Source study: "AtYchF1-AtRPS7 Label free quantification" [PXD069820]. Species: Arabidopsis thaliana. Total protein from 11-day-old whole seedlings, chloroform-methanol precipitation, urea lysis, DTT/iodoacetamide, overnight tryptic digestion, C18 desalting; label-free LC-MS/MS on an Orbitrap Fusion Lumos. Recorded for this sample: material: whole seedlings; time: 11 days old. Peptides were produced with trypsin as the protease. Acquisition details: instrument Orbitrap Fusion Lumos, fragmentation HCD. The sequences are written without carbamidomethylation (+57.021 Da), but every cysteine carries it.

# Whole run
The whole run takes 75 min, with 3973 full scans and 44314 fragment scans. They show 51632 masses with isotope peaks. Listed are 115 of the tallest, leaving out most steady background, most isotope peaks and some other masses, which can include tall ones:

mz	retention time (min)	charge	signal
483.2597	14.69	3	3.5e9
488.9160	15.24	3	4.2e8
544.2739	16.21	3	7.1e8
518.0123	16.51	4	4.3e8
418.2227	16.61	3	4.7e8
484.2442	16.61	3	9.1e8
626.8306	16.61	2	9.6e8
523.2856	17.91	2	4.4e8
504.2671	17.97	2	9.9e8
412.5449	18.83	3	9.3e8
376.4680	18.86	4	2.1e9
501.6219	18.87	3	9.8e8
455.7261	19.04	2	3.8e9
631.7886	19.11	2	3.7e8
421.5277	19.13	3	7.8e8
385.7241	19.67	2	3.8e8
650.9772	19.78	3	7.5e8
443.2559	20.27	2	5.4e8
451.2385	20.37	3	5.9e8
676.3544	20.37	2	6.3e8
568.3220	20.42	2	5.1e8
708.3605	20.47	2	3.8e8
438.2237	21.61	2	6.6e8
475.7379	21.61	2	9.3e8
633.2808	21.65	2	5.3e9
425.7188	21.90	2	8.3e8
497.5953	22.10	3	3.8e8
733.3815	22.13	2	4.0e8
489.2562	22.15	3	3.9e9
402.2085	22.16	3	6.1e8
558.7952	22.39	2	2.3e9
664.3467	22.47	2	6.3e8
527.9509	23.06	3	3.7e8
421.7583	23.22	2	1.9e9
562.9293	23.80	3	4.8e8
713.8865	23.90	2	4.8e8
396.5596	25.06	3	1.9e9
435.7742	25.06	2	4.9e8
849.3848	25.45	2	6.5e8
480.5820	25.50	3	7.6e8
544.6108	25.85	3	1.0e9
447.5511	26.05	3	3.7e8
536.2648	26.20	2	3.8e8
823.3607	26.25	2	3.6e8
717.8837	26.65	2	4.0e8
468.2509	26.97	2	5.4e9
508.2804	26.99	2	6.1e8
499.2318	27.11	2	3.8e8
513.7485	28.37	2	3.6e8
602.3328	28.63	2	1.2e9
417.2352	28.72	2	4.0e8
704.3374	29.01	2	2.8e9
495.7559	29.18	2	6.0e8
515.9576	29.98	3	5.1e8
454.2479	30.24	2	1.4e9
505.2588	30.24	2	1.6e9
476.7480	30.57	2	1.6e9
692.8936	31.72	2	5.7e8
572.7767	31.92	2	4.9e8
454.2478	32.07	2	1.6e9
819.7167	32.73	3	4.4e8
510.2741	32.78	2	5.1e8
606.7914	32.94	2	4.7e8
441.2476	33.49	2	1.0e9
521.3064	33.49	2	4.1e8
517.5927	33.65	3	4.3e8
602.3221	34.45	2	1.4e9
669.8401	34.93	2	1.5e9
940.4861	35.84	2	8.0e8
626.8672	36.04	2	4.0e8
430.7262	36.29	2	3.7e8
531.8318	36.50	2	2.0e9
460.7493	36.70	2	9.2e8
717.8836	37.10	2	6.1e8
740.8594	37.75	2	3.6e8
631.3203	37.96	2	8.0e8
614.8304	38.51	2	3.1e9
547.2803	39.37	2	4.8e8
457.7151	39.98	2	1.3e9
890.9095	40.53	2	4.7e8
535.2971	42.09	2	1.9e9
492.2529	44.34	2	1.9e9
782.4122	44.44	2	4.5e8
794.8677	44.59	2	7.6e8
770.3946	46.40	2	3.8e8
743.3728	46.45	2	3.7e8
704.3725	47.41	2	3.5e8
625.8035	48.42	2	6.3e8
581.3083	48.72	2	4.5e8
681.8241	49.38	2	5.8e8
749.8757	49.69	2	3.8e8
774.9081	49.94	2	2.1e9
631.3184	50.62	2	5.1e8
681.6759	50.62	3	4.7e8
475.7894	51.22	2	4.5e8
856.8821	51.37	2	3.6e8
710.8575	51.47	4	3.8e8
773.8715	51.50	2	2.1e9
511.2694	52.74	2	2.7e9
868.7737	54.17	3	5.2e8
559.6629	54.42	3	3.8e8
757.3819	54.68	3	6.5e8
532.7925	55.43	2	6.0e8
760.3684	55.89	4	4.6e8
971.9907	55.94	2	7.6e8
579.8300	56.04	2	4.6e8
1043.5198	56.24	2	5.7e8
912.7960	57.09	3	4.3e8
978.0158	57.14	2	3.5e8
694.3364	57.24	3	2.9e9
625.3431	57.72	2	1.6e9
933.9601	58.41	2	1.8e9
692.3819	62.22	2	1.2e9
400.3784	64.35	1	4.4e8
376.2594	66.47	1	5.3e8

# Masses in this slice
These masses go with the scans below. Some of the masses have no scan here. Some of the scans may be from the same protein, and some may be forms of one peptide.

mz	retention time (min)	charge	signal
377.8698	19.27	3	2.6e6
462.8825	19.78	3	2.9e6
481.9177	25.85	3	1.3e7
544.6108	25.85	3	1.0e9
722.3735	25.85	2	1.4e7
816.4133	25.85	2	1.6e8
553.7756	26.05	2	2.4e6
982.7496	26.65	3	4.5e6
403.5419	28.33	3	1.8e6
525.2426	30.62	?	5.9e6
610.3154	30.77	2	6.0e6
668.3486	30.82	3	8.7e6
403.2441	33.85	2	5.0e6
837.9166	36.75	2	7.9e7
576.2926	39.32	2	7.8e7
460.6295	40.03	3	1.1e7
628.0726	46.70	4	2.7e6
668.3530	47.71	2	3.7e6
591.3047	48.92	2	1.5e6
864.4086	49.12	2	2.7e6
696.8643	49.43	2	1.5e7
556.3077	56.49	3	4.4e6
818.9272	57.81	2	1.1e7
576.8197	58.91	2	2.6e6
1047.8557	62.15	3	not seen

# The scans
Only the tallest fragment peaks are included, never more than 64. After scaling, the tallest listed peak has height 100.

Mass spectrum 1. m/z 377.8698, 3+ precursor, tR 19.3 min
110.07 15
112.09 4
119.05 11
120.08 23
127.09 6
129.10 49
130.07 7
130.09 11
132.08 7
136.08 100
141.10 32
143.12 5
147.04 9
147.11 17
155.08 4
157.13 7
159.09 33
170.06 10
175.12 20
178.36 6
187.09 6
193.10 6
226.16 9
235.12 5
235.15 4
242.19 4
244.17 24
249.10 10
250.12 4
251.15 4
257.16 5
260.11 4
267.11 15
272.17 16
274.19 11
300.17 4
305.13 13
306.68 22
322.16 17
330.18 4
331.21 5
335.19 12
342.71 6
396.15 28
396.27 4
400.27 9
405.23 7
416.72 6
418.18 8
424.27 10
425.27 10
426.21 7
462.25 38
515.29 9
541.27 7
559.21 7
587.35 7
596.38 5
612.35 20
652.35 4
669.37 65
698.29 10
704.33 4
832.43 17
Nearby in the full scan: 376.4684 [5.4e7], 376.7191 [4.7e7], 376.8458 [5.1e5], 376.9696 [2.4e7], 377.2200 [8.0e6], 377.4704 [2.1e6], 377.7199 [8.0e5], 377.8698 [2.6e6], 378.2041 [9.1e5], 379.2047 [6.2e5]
Annotation:
ion	m/z
y1	147.11
y2	244.17
y3	400.27
y4	515.29
y5	612.35
y5(2+)	306.68
y6	669.37
y6(2+)	335.19
y7	832.43
y7(2+)	416.72
b2	300.17
y1-H2O	129.10
y1-NH3	130.09
y2-H2O	226.16
y6-NH3	652.35
a2	272.17
internal GP-CO	127.09
internal GP	155.08
internal GPDR	426.21
imm R-NH3	112.09
imm Y	136.08
imm W	159.09
Peptide: IWYGPDRPK
How sure: confident

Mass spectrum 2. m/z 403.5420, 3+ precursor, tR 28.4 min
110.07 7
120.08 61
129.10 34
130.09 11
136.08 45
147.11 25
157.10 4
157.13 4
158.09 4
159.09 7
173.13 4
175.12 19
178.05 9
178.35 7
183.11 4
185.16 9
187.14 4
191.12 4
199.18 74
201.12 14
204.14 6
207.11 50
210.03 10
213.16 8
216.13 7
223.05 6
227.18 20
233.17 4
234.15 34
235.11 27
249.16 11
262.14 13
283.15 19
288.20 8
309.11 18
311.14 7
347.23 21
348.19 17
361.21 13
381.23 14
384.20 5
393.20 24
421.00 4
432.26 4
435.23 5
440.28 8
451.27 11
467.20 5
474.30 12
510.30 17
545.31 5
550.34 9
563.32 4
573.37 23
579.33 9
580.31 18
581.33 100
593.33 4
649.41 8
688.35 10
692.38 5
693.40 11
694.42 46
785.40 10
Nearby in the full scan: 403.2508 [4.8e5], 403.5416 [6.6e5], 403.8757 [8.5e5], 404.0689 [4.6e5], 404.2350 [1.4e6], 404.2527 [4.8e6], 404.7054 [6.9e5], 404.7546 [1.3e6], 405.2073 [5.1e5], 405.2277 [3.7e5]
Annotation:
ion	m/z
y1	147.11
y3	381.23
y3(2+)	191.12
y6	688.35
y7	785.40
y7(2+)	393.20
b2	311.14
y1-H2O	129.10
y1-NH3	130.09
y7-H2O(2+)	384.20
a2	283.15
imm H	110.07
imm F	120.08
imm Y	136.08
Peptide: FYLPGSYPHK
How sure: tentative

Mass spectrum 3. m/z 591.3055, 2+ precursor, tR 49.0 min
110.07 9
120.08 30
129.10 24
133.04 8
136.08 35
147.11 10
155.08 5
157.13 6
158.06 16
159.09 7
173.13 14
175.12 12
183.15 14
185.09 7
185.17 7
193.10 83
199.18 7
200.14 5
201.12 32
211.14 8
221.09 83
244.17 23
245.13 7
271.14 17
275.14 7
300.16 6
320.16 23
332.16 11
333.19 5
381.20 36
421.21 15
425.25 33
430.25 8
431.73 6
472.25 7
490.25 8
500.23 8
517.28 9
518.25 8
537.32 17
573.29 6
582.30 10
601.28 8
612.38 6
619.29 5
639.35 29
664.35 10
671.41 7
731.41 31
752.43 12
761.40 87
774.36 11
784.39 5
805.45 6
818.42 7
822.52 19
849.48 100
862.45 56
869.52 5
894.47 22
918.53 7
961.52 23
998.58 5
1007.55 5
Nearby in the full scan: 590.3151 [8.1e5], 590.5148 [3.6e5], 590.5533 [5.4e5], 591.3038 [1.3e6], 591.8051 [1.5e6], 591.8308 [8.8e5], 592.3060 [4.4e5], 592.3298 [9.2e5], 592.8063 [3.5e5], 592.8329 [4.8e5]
Annotation:
ion	m/z
y1	147.11
y2	244.17
y3	430.25
y4	517.28
y5	664.35
y6	761.40
y6(2+)	381.20
y7	862.45
y7(2+)	431.73
y8	961.52
b2	221.09
b3	320.16
b4	421.21
y1-H2O	129.10
a2	193.10
precursor-H2O(2+)	582.30
internal VT-CO	173.13
internal VT	201.12
internal PF	245.13
internal PFS	332.16
imm F	120.08
imm Y	136.08
imm W	159.09
Peptide: GYVTPFSWPK
How sure: confident

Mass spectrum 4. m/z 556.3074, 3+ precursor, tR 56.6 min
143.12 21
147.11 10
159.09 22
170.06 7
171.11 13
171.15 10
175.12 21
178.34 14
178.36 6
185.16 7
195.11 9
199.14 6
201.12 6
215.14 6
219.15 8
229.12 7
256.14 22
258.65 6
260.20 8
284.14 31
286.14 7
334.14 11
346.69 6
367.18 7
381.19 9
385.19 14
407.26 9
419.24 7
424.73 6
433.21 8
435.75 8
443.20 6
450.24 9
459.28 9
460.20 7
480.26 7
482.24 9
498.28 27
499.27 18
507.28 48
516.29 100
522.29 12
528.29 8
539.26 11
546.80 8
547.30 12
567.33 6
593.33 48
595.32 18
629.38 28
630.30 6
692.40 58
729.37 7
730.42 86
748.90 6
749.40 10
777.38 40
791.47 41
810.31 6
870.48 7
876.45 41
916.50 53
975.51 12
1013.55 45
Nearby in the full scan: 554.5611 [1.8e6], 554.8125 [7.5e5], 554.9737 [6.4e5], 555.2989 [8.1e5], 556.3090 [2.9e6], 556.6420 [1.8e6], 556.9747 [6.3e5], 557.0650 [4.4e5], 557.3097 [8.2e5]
Annotation:
ion	m/z
y1	147.11
y2	260.20
y3	407.26
y4	522.29
y5	593.33
y6	692.40
y7	791.47
y13(2+)	748.90
b2	171.11
b7	777.38
b8	876.45
b9	975.51
a2	143.12
internal VAD	286.14
internal ADF	334.14
internal VADF	433.21
Peptide: GLSEKDFVVVADFIK
How sure: confident

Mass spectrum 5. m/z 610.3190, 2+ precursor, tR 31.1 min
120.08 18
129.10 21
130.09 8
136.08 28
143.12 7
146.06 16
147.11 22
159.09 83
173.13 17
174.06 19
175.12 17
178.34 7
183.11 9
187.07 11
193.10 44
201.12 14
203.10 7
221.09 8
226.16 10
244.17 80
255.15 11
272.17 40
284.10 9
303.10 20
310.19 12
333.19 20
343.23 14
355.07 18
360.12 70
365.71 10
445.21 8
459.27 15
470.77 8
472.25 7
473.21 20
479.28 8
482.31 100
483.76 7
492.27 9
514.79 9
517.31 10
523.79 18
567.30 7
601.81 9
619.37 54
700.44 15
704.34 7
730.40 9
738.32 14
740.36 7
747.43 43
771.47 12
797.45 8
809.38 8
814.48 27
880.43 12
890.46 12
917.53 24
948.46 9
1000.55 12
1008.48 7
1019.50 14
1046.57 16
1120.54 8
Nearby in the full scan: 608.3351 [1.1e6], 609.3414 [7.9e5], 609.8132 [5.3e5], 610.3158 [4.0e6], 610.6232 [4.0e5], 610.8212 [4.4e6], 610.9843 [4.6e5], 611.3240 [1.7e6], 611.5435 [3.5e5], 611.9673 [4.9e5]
Annotation:
ion	m/z
y1	175.12
y2	272.17
y4	482.31
y5	619.37
y5(2+)	310.19
y6	747.43
y8	917.53
y8(2+)	459.27
y9	1046.57
y9(2+)	523.79
b1	174.06
b2	303.10
b3	360.12
b4	473.21
b6	738.32
b8	948.46
y2-NH3	255.15
y6-NH3	730.40
y6-NH3(2+)	365.71
y9-H2O(2+)	514.79
a1	146.06
a4	445.21
precursor-NH3(2+)	601.81
internal EG	187.07
Peptide: [Acetyl]-MEGIQHPIPR
How sure: confident

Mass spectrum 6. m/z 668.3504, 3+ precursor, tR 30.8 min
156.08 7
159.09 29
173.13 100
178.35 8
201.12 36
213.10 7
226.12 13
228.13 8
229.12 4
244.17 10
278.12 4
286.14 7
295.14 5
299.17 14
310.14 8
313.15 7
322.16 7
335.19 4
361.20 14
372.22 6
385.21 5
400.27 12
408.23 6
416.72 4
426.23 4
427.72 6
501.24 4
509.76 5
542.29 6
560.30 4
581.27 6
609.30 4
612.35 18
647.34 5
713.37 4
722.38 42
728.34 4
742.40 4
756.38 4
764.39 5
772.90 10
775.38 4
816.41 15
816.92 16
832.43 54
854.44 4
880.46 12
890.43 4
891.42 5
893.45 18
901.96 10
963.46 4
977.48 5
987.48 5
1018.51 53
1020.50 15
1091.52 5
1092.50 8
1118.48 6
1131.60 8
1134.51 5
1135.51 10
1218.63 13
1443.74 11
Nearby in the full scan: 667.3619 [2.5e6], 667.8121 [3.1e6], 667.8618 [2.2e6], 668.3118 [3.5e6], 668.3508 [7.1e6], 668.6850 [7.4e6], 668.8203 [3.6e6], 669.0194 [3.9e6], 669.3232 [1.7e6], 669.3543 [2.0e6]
Compared with scan 1, the neutral mass is about 871.44 Da heavier. Shared peaks include scan 1's y2, y3, y5, y6(2+), y7 and y7(2+).
Annotation:
ion	m/z
y2	244.17
y3	400.27
y5	612.35
y6(2+)	335.19
y7	832.43
y7(2+)	416.72
y8	1018.51
y8(2+)	509.76
y9	1131.60
y10	1218.63
y12	1443.74
y12(2+)	722.38
y13(2+)	772.90
y14(2+)	816.41
y15(2+)	901.96
b2	201.12
b3	372.22
b5	560.30
y8-NH3(2+)	501.24
y12-H2O(2+)	713.37
y13-NH3(2+)	764.39
y15-NH3(2+)	893.45
b5-H2O	542.29
b8-H2O	854.44
b8-H2O(2+)	427.72
a2	173.13
internal PQ	226.12
internal STP	286.14
internal PQS-H2O	295.14
internal PQS	313.15
internal PQSIWY	775.38
imm W	159.09
y14(2+) iso1	816.92
Peptide: TVK[Carbamyl]STPQSIWYGPDRPK
How sure: leaning
Lower-ranked matches: [Carbamyl]-TVKSTPQSIWYGPDRPK [doubtful]
The doubt is over which residue is modified.

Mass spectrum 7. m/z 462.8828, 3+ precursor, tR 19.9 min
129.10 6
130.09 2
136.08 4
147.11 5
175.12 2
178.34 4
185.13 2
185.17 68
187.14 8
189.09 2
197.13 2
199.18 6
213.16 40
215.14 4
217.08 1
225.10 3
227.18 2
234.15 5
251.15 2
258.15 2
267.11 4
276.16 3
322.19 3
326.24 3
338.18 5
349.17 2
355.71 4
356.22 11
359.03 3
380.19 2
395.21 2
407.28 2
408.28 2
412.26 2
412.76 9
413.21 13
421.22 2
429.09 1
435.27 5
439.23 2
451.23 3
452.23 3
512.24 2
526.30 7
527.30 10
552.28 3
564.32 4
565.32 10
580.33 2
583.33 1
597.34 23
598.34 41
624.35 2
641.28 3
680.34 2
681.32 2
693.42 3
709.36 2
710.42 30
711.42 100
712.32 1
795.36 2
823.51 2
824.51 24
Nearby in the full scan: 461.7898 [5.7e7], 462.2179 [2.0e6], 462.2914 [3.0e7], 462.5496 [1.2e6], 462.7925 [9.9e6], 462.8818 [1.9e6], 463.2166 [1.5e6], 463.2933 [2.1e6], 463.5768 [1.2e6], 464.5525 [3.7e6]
Annotation: nothing assigned
Peptide: unidentified

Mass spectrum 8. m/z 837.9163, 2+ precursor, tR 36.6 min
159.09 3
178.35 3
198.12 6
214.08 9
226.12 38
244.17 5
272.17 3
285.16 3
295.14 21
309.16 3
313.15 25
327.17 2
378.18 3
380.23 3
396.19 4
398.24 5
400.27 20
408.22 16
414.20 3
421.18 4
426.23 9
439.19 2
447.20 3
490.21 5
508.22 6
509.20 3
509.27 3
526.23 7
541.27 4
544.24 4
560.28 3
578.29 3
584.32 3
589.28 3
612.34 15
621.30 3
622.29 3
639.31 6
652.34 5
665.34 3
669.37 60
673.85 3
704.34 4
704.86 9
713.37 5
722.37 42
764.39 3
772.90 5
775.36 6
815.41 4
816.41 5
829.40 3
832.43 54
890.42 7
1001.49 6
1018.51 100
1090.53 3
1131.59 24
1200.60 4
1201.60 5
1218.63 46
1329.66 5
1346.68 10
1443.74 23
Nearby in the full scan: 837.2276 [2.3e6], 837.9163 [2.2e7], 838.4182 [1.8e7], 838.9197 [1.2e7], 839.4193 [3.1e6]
Relative to scan 1, the neutral mass is about 543.23 Da heavier. Recurring here: that scan's y2, y3, y5, y6 and y7.
Annotation:
ion	m/z
y2	244.17
y3	400.27
y5	612.34
y6	669.37
y7	832.43
y8	1018.51
y9	1131.59
y10	1218.63
y11	1346.68
y11(2+)	673.85
y12	1443.74
y12(2+)	722.37
y13(2+)	772.90
b5	544.24
y6-NH3	652.34
y7-NH3	815.41
y8-NH3	1001.49
y10-NH3	1201.60
y11-NH3	1329.66
y11-NH3(2+)	665.34
y12-H2O(2+)	713.37
y13-NH3(2+)	764.39
b2-H2O	214.08
b4-H2O	439.19
b5-H2O	526.23
b6-H2O	639.31
precursor-NH3(2+)	829.40
internal PQ-CO	198.12
internal PQ	226.12
internal PQS-H2O	295.14
internal TPQ-H2O	309.16
internal PQS	313.15
internal TPQ	327.17
internal TPQS	414.20
imm W	159.09
Peptide: [Carbamyl]-STPQSIWYGPDRPK
How sure: leaning

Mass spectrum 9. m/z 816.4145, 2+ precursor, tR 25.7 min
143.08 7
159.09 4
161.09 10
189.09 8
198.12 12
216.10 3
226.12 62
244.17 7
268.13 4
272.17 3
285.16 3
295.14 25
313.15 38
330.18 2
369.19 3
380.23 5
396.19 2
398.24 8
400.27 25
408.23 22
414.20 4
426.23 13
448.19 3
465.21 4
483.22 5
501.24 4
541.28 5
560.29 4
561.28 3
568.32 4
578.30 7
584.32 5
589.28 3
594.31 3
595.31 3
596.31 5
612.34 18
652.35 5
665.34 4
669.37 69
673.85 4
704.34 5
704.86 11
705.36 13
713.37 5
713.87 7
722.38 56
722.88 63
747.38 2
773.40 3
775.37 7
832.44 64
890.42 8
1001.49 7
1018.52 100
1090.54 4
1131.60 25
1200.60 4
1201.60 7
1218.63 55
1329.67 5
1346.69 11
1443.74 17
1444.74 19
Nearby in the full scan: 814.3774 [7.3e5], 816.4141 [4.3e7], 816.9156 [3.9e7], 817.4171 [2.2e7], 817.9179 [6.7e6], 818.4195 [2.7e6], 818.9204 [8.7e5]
Relative to scan 1, this peptide measures about 500.23 Da heavier. Recurring here: scan 1's y2, y3, y5, y6 and y7.
Annotation:
ion	m/z
y2	244.17
y3	400.27
y5	612.34
y6	669.37
y7	832.44
y8	1018.52
y9	1131.60
y10	1218.63
y11	1346.69
y11(2+)	673.85
y12	1443.74
y12(2+)	722.38
b2	189.09
b4	414.20
b5	501.24
y6-NH3	652.35
y8-NH3	1001.49
y10-NH3	1201.60
y11-NH3	1329.67
y11-NH3(2+)	665.34
y12-H2O(2+)	713.37
b3-H2O	268.13
b4-H2O	396.19
b5-H2O	483.22
b6-H2O	596.31
a2	161.09
internal PQ-CO	198.12
internal QS	216.10
internal PQ	226.12
internal PQS-H2O	295.14
internal PQS	313.15
internal PDR	369.19
internal PQSI	426.23
imm W	159.09
y12-H2O(2+) iso1	713.87
y12(2+) iso1	722.88
y12 iso1	1444.74
Peptide: STPQSIWYGPDRPK
How sure: confident

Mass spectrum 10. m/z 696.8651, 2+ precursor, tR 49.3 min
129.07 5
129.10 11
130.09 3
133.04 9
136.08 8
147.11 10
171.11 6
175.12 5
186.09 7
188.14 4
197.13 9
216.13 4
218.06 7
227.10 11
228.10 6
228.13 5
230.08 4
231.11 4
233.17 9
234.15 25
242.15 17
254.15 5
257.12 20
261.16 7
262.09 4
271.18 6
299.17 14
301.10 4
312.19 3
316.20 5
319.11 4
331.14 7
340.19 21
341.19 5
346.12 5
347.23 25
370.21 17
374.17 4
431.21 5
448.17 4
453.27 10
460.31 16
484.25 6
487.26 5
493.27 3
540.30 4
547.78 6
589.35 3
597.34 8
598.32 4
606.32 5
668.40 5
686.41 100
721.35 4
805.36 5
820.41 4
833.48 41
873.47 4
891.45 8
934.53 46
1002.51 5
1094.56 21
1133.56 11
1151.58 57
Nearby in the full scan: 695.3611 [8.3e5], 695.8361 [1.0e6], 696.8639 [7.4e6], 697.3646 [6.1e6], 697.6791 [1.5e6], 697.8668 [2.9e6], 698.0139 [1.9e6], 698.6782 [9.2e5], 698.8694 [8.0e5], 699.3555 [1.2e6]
Annotation:
ion	m/z
y1	147.11
y2	234.15
y3	347.23
y4	460.31
y6	686.41
y7	833.48
y8	934.53
y9	1094.56
y9(2+)	547.78
y10	1151.58
b2	129.07
b3	242.15
b4	299.17
y1-H2O	129.10
y1-NH3	130.09
y2-H2O	216.13
y6-H2O	668.40
a4	271.18
internal LG	171.11
internal GC	218.06
internal PE	227.10
internal CT	262.09
internal GCT-H2O	301.10
internal GCT	319.11
internal LGC	331.14
internal PEI	340.19
internal FPE	374.17
internal PEIL	453.27
internal FPEI	487.26
internal PEILS	540.30
imm C(cam)	133.04
Peptide: GALGCTFPEILSK
How sure: confident

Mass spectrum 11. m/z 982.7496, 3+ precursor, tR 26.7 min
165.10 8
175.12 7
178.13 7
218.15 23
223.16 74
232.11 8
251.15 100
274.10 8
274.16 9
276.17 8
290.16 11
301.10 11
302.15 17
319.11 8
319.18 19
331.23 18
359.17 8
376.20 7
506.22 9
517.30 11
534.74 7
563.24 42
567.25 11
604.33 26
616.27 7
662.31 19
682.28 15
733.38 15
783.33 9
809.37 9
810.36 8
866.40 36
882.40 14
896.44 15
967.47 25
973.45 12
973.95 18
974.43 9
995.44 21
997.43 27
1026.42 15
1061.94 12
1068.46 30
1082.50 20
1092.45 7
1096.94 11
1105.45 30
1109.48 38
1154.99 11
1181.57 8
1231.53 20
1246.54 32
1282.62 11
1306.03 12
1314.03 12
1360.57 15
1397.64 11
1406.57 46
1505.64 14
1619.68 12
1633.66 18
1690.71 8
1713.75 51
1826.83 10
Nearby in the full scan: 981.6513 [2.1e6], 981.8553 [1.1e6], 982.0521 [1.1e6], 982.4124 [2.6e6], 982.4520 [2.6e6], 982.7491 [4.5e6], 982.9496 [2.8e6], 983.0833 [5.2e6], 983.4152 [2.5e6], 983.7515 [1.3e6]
Annotation: nothing assigned
Peptide: unidentified
A peptide near this m/z would explain some peaks: HLGGSDDTVDAYESGELAK, charge 2, m/z 982.45; its peaks: y2 218.15, b2 251.15, y3 331.23, y5 517.30, b6 567.25, y6 604.33, b7 682.28, y7 733.38, b8 783.33, b9 882.40, y8 896.44, y9 967.47, b10 997.43, b11 1068.46, y10 1082.50, y11 1181.57, b12 1231.53, y12 1282.62, b13 1360.57, y13 1397.64, b16 1633.66, y17 1713.75, y18 1826.83

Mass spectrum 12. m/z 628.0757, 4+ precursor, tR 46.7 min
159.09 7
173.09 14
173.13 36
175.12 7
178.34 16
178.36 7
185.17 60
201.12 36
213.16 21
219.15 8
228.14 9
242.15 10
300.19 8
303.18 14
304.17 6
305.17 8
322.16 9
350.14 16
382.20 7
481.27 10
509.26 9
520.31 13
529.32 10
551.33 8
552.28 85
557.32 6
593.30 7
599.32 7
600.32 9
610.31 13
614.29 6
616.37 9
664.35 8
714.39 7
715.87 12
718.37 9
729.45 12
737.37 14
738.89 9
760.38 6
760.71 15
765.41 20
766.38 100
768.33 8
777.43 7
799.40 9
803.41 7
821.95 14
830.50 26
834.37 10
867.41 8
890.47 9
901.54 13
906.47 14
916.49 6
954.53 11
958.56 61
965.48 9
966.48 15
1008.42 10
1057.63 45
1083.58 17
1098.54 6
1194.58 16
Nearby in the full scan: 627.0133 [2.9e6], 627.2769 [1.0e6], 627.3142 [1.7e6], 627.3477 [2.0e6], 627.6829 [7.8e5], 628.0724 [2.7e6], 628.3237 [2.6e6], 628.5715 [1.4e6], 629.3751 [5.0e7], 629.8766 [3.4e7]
Annotation:
ion	m/z
y1	175.12
y3	303.18
y8	834.37
y10(2+)	552.28
y13(2+)	715.87
y14(2+)	765.41
y15(2+)	821.95
y16(2+)	890.47
y20(3+)	718.37
y21(3+)	737.37
y22(3+)	766.38
y23(3+)	799.40
b2	213.16
b3	300.19
b9	867.41
a2	185.17
Peptide: LVSGGSDNHLVLVDLRPMGMDGAR
How sure: fairly confident

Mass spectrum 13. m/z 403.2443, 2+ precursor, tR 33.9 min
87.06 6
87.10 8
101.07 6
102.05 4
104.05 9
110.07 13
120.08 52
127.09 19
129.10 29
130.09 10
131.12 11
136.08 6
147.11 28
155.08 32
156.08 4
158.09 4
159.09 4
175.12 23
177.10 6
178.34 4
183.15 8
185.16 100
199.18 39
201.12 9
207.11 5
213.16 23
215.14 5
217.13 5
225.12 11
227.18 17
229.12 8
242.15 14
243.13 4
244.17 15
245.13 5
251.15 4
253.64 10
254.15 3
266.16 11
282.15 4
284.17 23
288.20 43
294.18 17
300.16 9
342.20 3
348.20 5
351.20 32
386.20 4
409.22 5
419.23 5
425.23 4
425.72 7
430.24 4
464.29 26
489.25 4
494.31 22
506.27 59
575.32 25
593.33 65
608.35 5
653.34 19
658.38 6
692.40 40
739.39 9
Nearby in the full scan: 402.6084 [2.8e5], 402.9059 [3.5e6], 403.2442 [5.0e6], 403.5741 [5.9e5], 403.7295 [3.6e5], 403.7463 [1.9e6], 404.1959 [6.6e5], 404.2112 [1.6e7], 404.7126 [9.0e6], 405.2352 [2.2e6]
Annotation:
ion	m/z
y1	147.11
y2	294.18
y3	351.20
y4	464.29
y5	593.33
y6	692.40
b2	213.16
b3	342.20
y1-H2O	129.10
y1-NH3	130.09
y5-H2O	575.32
a2	185.16
internal VE-CO	201.12
internal EL-CO	215.14
internal EL-H2O	225.12
internal VE	229.12
internal EL	243.13
internal ELG-H2O	282.15
internal ELG	300.16
imm E	102.05
imm F	120.08
Peptide: LVELGFK
How sure: confident

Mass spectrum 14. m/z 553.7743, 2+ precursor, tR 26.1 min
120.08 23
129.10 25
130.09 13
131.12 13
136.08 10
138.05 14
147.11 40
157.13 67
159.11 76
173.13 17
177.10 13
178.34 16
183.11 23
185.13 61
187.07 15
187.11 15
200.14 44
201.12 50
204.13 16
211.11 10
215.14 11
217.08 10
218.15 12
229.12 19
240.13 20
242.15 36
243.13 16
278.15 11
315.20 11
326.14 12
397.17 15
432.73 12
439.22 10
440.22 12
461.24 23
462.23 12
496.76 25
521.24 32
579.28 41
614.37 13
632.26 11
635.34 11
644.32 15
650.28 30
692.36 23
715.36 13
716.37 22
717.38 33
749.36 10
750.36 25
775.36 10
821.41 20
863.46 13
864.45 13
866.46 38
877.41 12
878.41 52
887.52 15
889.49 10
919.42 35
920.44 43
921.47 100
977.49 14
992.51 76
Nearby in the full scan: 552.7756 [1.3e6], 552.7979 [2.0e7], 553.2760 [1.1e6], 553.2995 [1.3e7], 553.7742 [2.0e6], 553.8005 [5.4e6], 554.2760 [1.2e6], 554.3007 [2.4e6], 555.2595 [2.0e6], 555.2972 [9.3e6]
Annotation:
ion	m/z
y1	147.11
y2	218.15
y5	579.28
y6	692.36
y7	821.41
y9	977.49
b2	187.07
y1-H2O	129.10
y1-NH3	130.09
y2-H2O	200.14
y2-NH3	201.12
b4-H2O	397.17
Peptide: EGVEITMEAK
How sure: confident

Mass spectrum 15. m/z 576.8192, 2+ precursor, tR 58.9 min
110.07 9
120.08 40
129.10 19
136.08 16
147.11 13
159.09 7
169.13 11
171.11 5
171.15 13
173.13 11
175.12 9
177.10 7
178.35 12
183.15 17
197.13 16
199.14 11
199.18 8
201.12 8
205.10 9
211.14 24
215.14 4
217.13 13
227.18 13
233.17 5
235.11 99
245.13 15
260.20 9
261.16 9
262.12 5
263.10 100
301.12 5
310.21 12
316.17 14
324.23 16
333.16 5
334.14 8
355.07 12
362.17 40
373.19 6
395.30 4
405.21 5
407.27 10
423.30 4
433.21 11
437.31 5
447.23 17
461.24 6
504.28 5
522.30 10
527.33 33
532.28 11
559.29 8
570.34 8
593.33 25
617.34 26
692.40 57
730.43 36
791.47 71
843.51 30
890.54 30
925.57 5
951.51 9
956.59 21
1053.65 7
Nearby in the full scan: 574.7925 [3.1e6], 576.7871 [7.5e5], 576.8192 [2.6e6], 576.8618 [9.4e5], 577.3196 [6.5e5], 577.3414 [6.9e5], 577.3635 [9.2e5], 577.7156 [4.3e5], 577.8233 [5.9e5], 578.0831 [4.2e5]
Relative to scan 4, the neutral mass is about 514.28 Da lighter. The peaks in common include that scan's y1, y2, y3, y4, y5, y6 and y7. Shifted by that mass: that scan's b7 to 263.10 (b2 here), b8 to 362.17 (b3 here), b9 to 461.24 (b4 here).
Annotation:
ion	m/z
y1	147.11
y2	260.20
y3	407.27
y4	522.30
y5	593.33
y6	692.40
y7	791.47
y8	890.54
b2	263.10
b3	362.17
b4	461.24
y1-H2O	129.10
y4-H2O	504.28
a2	235.11
internal VA	171.11
internal VV-CO	171.15
internal VV	199.14
internal ADF	334.14
internal VADF	433.21
imm F	120.08
Peptide: DFVVVADFIK
How sure: confident
Likely also present: VPLILGIWGGK, charge 2, m/z 576.86; its peaks: b2 197.13, y3 261.16, b3 310.21, b4 423.30, y4 447.23, y6 617.34, y7 730.43, y8 843.51, y9 956.59, y10 1053.65

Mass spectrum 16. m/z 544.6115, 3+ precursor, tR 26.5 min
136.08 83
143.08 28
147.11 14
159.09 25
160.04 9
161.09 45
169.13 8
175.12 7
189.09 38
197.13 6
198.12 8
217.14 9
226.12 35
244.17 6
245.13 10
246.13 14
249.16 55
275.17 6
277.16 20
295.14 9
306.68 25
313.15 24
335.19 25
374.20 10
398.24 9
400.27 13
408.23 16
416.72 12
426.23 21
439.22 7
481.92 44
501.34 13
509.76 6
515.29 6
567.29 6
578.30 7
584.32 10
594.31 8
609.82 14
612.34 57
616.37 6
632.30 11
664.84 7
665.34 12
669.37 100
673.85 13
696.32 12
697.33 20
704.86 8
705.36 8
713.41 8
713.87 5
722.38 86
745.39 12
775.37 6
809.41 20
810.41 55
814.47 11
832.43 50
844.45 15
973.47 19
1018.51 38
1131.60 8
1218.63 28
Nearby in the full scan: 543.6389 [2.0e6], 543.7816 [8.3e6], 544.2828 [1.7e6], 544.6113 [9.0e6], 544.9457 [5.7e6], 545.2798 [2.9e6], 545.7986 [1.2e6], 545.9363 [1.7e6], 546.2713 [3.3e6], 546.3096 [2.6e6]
The same neutral mass as scan 9, at another charge. The peaks in common include scan 9's y3, y6, y7, y8, y9, y10, y11(2+) and y12(2+).
Annotation:
ion	m/z
y1	147.11
y2	244.17
y3	400.27
y4	515.29
y5(2+)	306.68
y6	669.37
y6(2+)	335.19
y7	832.43
y7(2+)	416.72
y8	1018.51
y8(2+)	509.76
y9	1131.60
y10	1218.63
y10(2+)	609.82
y11(2+)	673.85
y12(2+)	722.38
y12(3+)	481.92
b2	189.09
y11-H2O(2+)	664.84
y11-NH3(2+)	665.34
y12-NH3(2+)	713.87
a2	161.09
internal PQ-CO	198.12
internal PQ	226.12
internal PQS-H2O	295.14
internal PQS	313.15
internal PQSI	426.23
internal PQSIWY	775.37
imm Y	136.08
imm W	159.09
Peptide: STPQSIWYGPDRPK
How sure: confident
Likely also present: LYIEQYEK, charge 2, m/z 543.28; its peaks: b2 277.16, y3 439.22, y5 696.32, y6 809.41, b6 810.41

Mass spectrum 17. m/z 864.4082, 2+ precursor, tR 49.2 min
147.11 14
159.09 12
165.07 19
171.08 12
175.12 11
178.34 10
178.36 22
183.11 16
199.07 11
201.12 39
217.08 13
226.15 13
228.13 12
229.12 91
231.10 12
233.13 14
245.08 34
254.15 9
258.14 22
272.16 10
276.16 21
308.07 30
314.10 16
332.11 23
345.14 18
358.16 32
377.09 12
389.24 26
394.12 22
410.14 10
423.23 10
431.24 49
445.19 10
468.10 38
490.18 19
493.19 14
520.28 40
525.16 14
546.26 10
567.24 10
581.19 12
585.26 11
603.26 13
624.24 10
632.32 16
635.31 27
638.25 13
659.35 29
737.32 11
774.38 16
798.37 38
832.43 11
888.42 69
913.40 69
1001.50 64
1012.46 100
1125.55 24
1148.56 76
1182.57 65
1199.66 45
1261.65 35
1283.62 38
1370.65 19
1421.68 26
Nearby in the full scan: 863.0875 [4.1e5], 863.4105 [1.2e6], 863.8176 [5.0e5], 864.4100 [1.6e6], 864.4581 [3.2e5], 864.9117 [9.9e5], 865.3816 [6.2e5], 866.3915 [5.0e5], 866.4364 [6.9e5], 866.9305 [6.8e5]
Annotation:
ion	m/z
y1	147.11
y2	276.16
y3	389.24
y4	520.28
y5	635.31
y6	798.37
y7	913.40
y8	1012.46
y9	1125.55
y10	1182.57
y11	1283.62
y12	1370.65
b2	229.12
b3	358.16
b4	445.19
b6	603.26
y2-H2O	258.14
b6-H2O	585.26
a2	201.12
internal ES-H2O	199.07
internal ES	217.08
internal DE	245.08
internal TGI-H2O	254.15
internal TGI	272.16
internal DES-H2O	314.10
internal DES	332.11
internal DYD	394.12
internal YDM	410.14
internal VDYD	493.19
internal DYDM	525.16
Peptide: LDESTGIVDYDMLEK
How sure: confident
Likely also present: M[Oxidation]CCLFINDLDAGAGR, charge 2, m/z 864.88; its peaks: y1 175.12, b2 308.07, y5 431.24, b3 468.10, y6 546.26, b4 581.19, y7 659.35, y8 774.38, y9 888.42, y10 1001.50, y11 1148.56, y12 1261.65, y13 1421.68

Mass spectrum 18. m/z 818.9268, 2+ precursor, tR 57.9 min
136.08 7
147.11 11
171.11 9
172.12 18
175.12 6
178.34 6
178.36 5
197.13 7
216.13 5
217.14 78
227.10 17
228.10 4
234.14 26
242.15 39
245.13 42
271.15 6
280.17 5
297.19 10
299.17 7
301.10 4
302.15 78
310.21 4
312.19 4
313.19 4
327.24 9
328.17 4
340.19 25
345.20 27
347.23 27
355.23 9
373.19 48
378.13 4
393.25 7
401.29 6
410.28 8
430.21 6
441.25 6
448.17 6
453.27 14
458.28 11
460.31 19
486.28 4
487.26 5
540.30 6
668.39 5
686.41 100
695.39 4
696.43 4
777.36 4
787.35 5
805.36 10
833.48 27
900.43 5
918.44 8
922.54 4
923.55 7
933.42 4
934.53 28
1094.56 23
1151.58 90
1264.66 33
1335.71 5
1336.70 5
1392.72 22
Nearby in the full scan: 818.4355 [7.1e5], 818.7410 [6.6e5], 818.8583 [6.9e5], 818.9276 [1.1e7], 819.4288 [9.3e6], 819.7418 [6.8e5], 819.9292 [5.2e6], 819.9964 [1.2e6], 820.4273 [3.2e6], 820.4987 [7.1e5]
Relative to scan 10, this peptide measures about 244.12 Da heavier. Shared peaks include scan 10's y2, y3, y4, y6, y7, y8, y9 and y10. Shifted by that mass: scan 10's b2 to 373.19 (b4 here), b3 to 486.28 (b5 here).
Annotation:
ion	m/z
y1	147.11
y2	234.14
y3	347.23
y4	460.31
y6	686.41
y7	833.48
y8	934.53
y9	1094.56
y10	1151.58
y11	1264.66
y12	1335.71
y13	1392.72
b2	245.13
b3	302.15
b4	373.19
b5	486.28
y2-H2O	216.13
y6-H2O	668.39
b9-H2O	933.42
a2	217.14
a4	345.20
a5	458.28
internal LG	171.11
internal PE	227.10
internal LGA	242.15
internal GALG	299.17
internal PEI	340.19
internal LGAL	355.23
internal PEIL	453.27
internal PEILS	540.30
Peptide: MLGALGCTFPEILSK
How sure: confident

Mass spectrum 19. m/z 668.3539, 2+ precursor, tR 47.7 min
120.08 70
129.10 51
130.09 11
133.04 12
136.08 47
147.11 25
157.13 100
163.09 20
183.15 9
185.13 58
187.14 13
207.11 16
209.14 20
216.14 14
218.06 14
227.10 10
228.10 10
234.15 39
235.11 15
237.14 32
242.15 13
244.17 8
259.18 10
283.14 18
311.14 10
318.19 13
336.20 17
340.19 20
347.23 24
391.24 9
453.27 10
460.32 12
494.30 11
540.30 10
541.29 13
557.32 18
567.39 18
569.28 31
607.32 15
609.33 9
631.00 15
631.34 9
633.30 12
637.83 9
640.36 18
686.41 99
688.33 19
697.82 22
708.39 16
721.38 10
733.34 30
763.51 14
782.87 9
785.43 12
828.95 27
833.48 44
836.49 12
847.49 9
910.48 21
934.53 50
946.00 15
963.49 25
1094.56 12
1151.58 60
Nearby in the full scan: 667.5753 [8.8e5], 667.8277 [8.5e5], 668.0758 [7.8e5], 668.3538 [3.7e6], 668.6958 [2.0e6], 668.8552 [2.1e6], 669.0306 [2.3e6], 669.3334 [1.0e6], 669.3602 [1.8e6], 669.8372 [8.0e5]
Relative to scan 10, the neutral mass is about 57.02 Da lighter. The peaks in common include that scan's y2, y3, y4, y6, y7, y8, y9 and y10. Shifted by that mass: scan 10's b3 to 185.13 (b2 here), b4 to 242.15 (b3 here).
Annotation:
ion	m/z
y1	147.11
y2	234.15
y3	347.23
y4	460.32
y6	686.41
y7	833.48
y8	934.53
y9	1094.56
y10	1151.58
b2	185.13
b3	242.15
y1-H2O	129.10
y1-NH3	130.09
y2-H2O	216.14
a2	157.13
internal GC	218.06
internal PE	227.10
internal PEI	340.19
internal PEIL	453.27
imm F	120.08
imm C(cam)	133.04
Peptide: ALGCTFPEILSK
How sure: confident

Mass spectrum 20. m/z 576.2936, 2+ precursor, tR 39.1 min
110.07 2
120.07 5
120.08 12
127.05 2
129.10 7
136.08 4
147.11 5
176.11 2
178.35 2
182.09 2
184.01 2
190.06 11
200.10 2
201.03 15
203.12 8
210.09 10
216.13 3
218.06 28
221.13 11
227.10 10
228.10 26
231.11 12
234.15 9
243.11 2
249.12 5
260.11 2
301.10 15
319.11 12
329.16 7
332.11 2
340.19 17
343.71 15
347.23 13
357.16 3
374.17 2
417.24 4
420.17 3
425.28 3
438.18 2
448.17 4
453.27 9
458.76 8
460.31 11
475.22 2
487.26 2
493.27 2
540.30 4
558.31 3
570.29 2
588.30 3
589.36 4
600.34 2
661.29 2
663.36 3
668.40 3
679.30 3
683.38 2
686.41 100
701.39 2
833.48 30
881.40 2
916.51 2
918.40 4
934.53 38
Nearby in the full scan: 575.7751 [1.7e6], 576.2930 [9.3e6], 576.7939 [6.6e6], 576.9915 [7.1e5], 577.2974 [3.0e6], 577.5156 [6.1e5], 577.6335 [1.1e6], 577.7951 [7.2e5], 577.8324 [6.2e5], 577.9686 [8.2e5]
Against scan 19, the neutral mass is about 184.12 Da lighter. The peaks in common include scan 19's y1, y2, y3, y4, y6, y7 and y8.
Annotation:
ion	m/z
y1	147.11
y2	234.15
y3	347.23
y4	460.31
y5	589.36
y6	686.41
y6(2+)	343.71
y7	833.48
y7(2+)	417.24
y8	934.53
b2	218.06
b3	319.11
y1-H2O	129.10
y2-H2O	216.13
y6-H2O	668.40
y8-H2O	916.51
y8-H2O(2+)	458.76
b3-H2O	301.10
b4-H2O	448.17
a2	190.06
internal TF-CO	221.13
internal PE	227.10
internal TF-H2O	231.11
internal TF	249.12
internal PEI	340.19
internal PEIL	453.27
internal TFPE	475.22
internal FPEI	487.26
internal PEILS	540.30
imm F	120.08
Peptide: GCTFPEILSK
How sure: confident

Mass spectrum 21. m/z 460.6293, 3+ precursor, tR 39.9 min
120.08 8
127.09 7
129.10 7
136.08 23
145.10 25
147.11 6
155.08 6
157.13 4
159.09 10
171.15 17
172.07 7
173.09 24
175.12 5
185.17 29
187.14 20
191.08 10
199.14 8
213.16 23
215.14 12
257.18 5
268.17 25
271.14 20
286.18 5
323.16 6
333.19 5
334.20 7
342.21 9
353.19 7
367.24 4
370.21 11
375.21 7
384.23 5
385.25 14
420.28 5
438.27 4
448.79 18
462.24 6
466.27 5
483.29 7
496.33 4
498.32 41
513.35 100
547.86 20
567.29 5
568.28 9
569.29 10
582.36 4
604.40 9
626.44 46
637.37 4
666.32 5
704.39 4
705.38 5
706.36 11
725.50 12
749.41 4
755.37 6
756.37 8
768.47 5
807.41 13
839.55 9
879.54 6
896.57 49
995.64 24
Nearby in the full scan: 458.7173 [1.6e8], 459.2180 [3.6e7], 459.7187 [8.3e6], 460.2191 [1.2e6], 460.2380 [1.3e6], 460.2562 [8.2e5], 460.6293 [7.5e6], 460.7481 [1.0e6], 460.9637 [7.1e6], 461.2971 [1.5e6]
Annotation:
ion	m/z
y1	175.12
y3	385.25
y7	768.47
b10	995.64
b10(2+)	498.32
y3-H2O	367.24
y11-NH3(2+)	582.36
Peptide: KATLVVGNVLPLR
How sure: doubtful

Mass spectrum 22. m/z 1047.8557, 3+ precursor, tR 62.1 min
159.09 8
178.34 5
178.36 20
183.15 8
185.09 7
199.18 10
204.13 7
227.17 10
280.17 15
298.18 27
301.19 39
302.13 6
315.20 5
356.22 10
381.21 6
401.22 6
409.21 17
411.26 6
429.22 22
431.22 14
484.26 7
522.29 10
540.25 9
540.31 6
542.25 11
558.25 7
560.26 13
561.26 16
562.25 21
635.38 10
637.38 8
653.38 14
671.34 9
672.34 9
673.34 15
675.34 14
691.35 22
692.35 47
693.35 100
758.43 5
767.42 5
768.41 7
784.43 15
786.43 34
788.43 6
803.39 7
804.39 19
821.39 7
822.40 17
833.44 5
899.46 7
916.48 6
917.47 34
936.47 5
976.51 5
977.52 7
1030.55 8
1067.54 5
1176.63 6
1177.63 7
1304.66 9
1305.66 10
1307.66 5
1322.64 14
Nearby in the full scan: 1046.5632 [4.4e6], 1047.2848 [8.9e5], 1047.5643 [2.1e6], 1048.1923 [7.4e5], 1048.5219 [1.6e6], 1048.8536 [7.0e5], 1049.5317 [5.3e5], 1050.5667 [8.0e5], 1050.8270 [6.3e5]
Annotation:
ion	m/z
y2	204.13
y3	301.19
y8	833.44
y10	1067.54
b12	1322.64
y12-NH3	1307.66
y15-H2O(2+)	803.39
b18-NH3(2+)	936.47
imm W	159.09
Peptide: GPIENLFDHIADPVANNAWAYATNFVPGK
How sure: tentative

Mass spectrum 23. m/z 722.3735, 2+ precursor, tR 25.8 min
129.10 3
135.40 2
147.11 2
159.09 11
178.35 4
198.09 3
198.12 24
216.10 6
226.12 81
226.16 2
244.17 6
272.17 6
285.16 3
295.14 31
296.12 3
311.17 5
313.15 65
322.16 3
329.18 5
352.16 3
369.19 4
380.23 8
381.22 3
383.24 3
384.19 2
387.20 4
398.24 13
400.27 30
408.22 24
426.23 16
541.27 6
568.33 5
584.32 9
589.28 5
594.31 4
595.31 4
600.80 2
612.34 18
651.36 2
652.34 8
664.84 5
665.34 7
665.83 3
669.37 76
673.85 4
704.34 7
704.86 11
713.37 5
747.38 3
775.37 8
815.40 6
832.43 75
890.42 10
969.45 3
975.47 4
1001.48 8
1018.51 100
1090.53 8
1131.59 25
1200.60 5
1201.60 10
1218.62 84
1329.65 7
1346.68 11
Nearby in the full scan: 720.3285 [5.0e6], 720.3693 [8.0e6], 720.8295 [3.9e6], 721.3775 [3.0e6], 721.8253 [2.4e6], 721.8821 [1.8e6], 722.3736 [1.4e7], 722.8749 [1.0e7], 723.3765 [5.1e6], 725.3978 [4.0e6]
Compared with scan 16, the neutral mass is about 188.08 Da lighter. The two peak together, so the shorter may have broken off the longer in the ion source. The peaks in common include that scan's y2, y3, y6, y7, y8, y9, y10 and y11(2+).
Annotation:
ion	m/z
y1	147.11
y2	244.17
y3	400.27
y5	612.34
y6	669.37
y7	832.43
y8	1018.51
y9	1131.59
y10	1218.62
y11	1346.68
y11(2+)	673.85
b2	226.12
b3	313.15
b4	426.23
b10(2+)	600.80
y1-H2O	129.10
y3-NH3	383.24
y6-H2O	651.36
y6-NH3	652.34
y7-NH3	815.40
y8-NH3	1001.48
y10-NH3	1201.60
y11-NH3	1329.65
y11-H2O(2+)	664.84
y11-NH3(2+)	665.34
b3-H2O	295.14
b3-NH3	296.12
b4-H2O	408.22
b5-H2O	594.31
a2	198.12
a3	285.16
a4	398.24
precursor-H2O(2+)	713.37
internal QS-H2O	198.09
internal QS	216.10
internal QSI-H2O	311.17
internal QSI	329.18
internal PDR	369.19
internal SIW	387.20
imm W	159.09
Peptide: PQSIWYGPDRPK
How sure: confident

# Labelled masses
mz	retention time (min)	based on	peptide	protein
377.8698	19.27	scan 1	IWYGPDRPK	LHCB2.4 (or a close relative)
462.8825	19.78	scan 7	not assigned	-
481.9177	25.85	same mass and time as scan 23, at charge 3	PQSIWYGPDRPK	LHCB2.4 (or a close relative)
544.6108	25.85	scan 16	STPQSIWYGPDRPK	LHCB2.4 (or a close relative)
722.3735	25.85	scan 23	PQSIWYGPDRPK	LHCB2.4 (or a close relative)
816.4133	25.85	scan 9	STPQSIWYGPDRPK	LHCB2.4 (or a close relative)
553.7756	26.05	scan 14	EGVEITMEAK	SHM3
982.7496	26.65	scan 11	not assigned	-
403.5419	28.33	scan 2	FYLPGSYPHK (uncertain)	TMN11, if the peptide is right
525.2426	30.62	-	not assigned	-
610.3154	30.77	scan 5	[Acetyl]-MEGIQHPIPR	AL7
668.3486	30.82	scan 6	TVK[Carbamyl]STPQSIWYGPDRPK (site uncertain)	LHCB2.4 (or a close relative)
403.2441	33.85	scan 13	LVELGFK	SHM3
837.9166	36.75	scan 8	[Carbamyl]-STPQSIWYGPDRPK (uncertain)	LHCB2.4 (or a close relative), if the peptide is right
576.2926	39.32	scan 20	GCTFPEILSK	LHCB2.4 (or a close relative)
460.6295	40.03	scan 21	KATLVVGNVLPLR (only a guess)	RPL8A (or a close relative), if the peptide is right
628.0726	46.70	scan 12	LVSGGSDNHLVLVDLRPMGMDGAR	SHM3
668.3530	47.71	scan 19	ALGCTFPEILSK	LHCB2.4 (or a close relative)
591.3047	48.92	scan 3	GYVTPFSWPK	At1g26850
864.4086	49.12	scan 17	LDESTGIVDYDMLEK	SHM3
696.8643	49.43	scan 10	GALGCTFPEILSK	LHCB2.4 (or a close relative)
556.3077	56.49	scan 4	GLSEKDFVVVADFIK	SHM3
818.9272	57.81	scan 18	MLGALGCTFPEILSK	LHCB2.4 (or a close relative)
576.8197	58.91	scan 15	DFVVVADFIK	SHM3
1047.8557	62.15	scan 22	GPIENLFDHIADPVANNAWAYATNFVPGK (uncertain)	LHCB2.4, if the peptide is right

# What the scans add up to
- Scans 1, 6, 9, 10, 16, 18, 19, 20 and 23: 8 peptides of Chlorophyll a-b binding protein 2.4, chloroplastic (LHCB2.4, Q9XF87). These scans cover residues 41-57 and 107-121 of its 266 residues. Each could also come from a close relative. Scans 8 and 22 may belong here too.
- Scans 4, 12, 13, 14, 15 and 17: 6 peptides of Serine hydroxymethyltransferase 3, chloroplastic (SHM3, Q94JQ3). These scans cover residues 231-245, 390-420 and 460-484 of its 529 residues.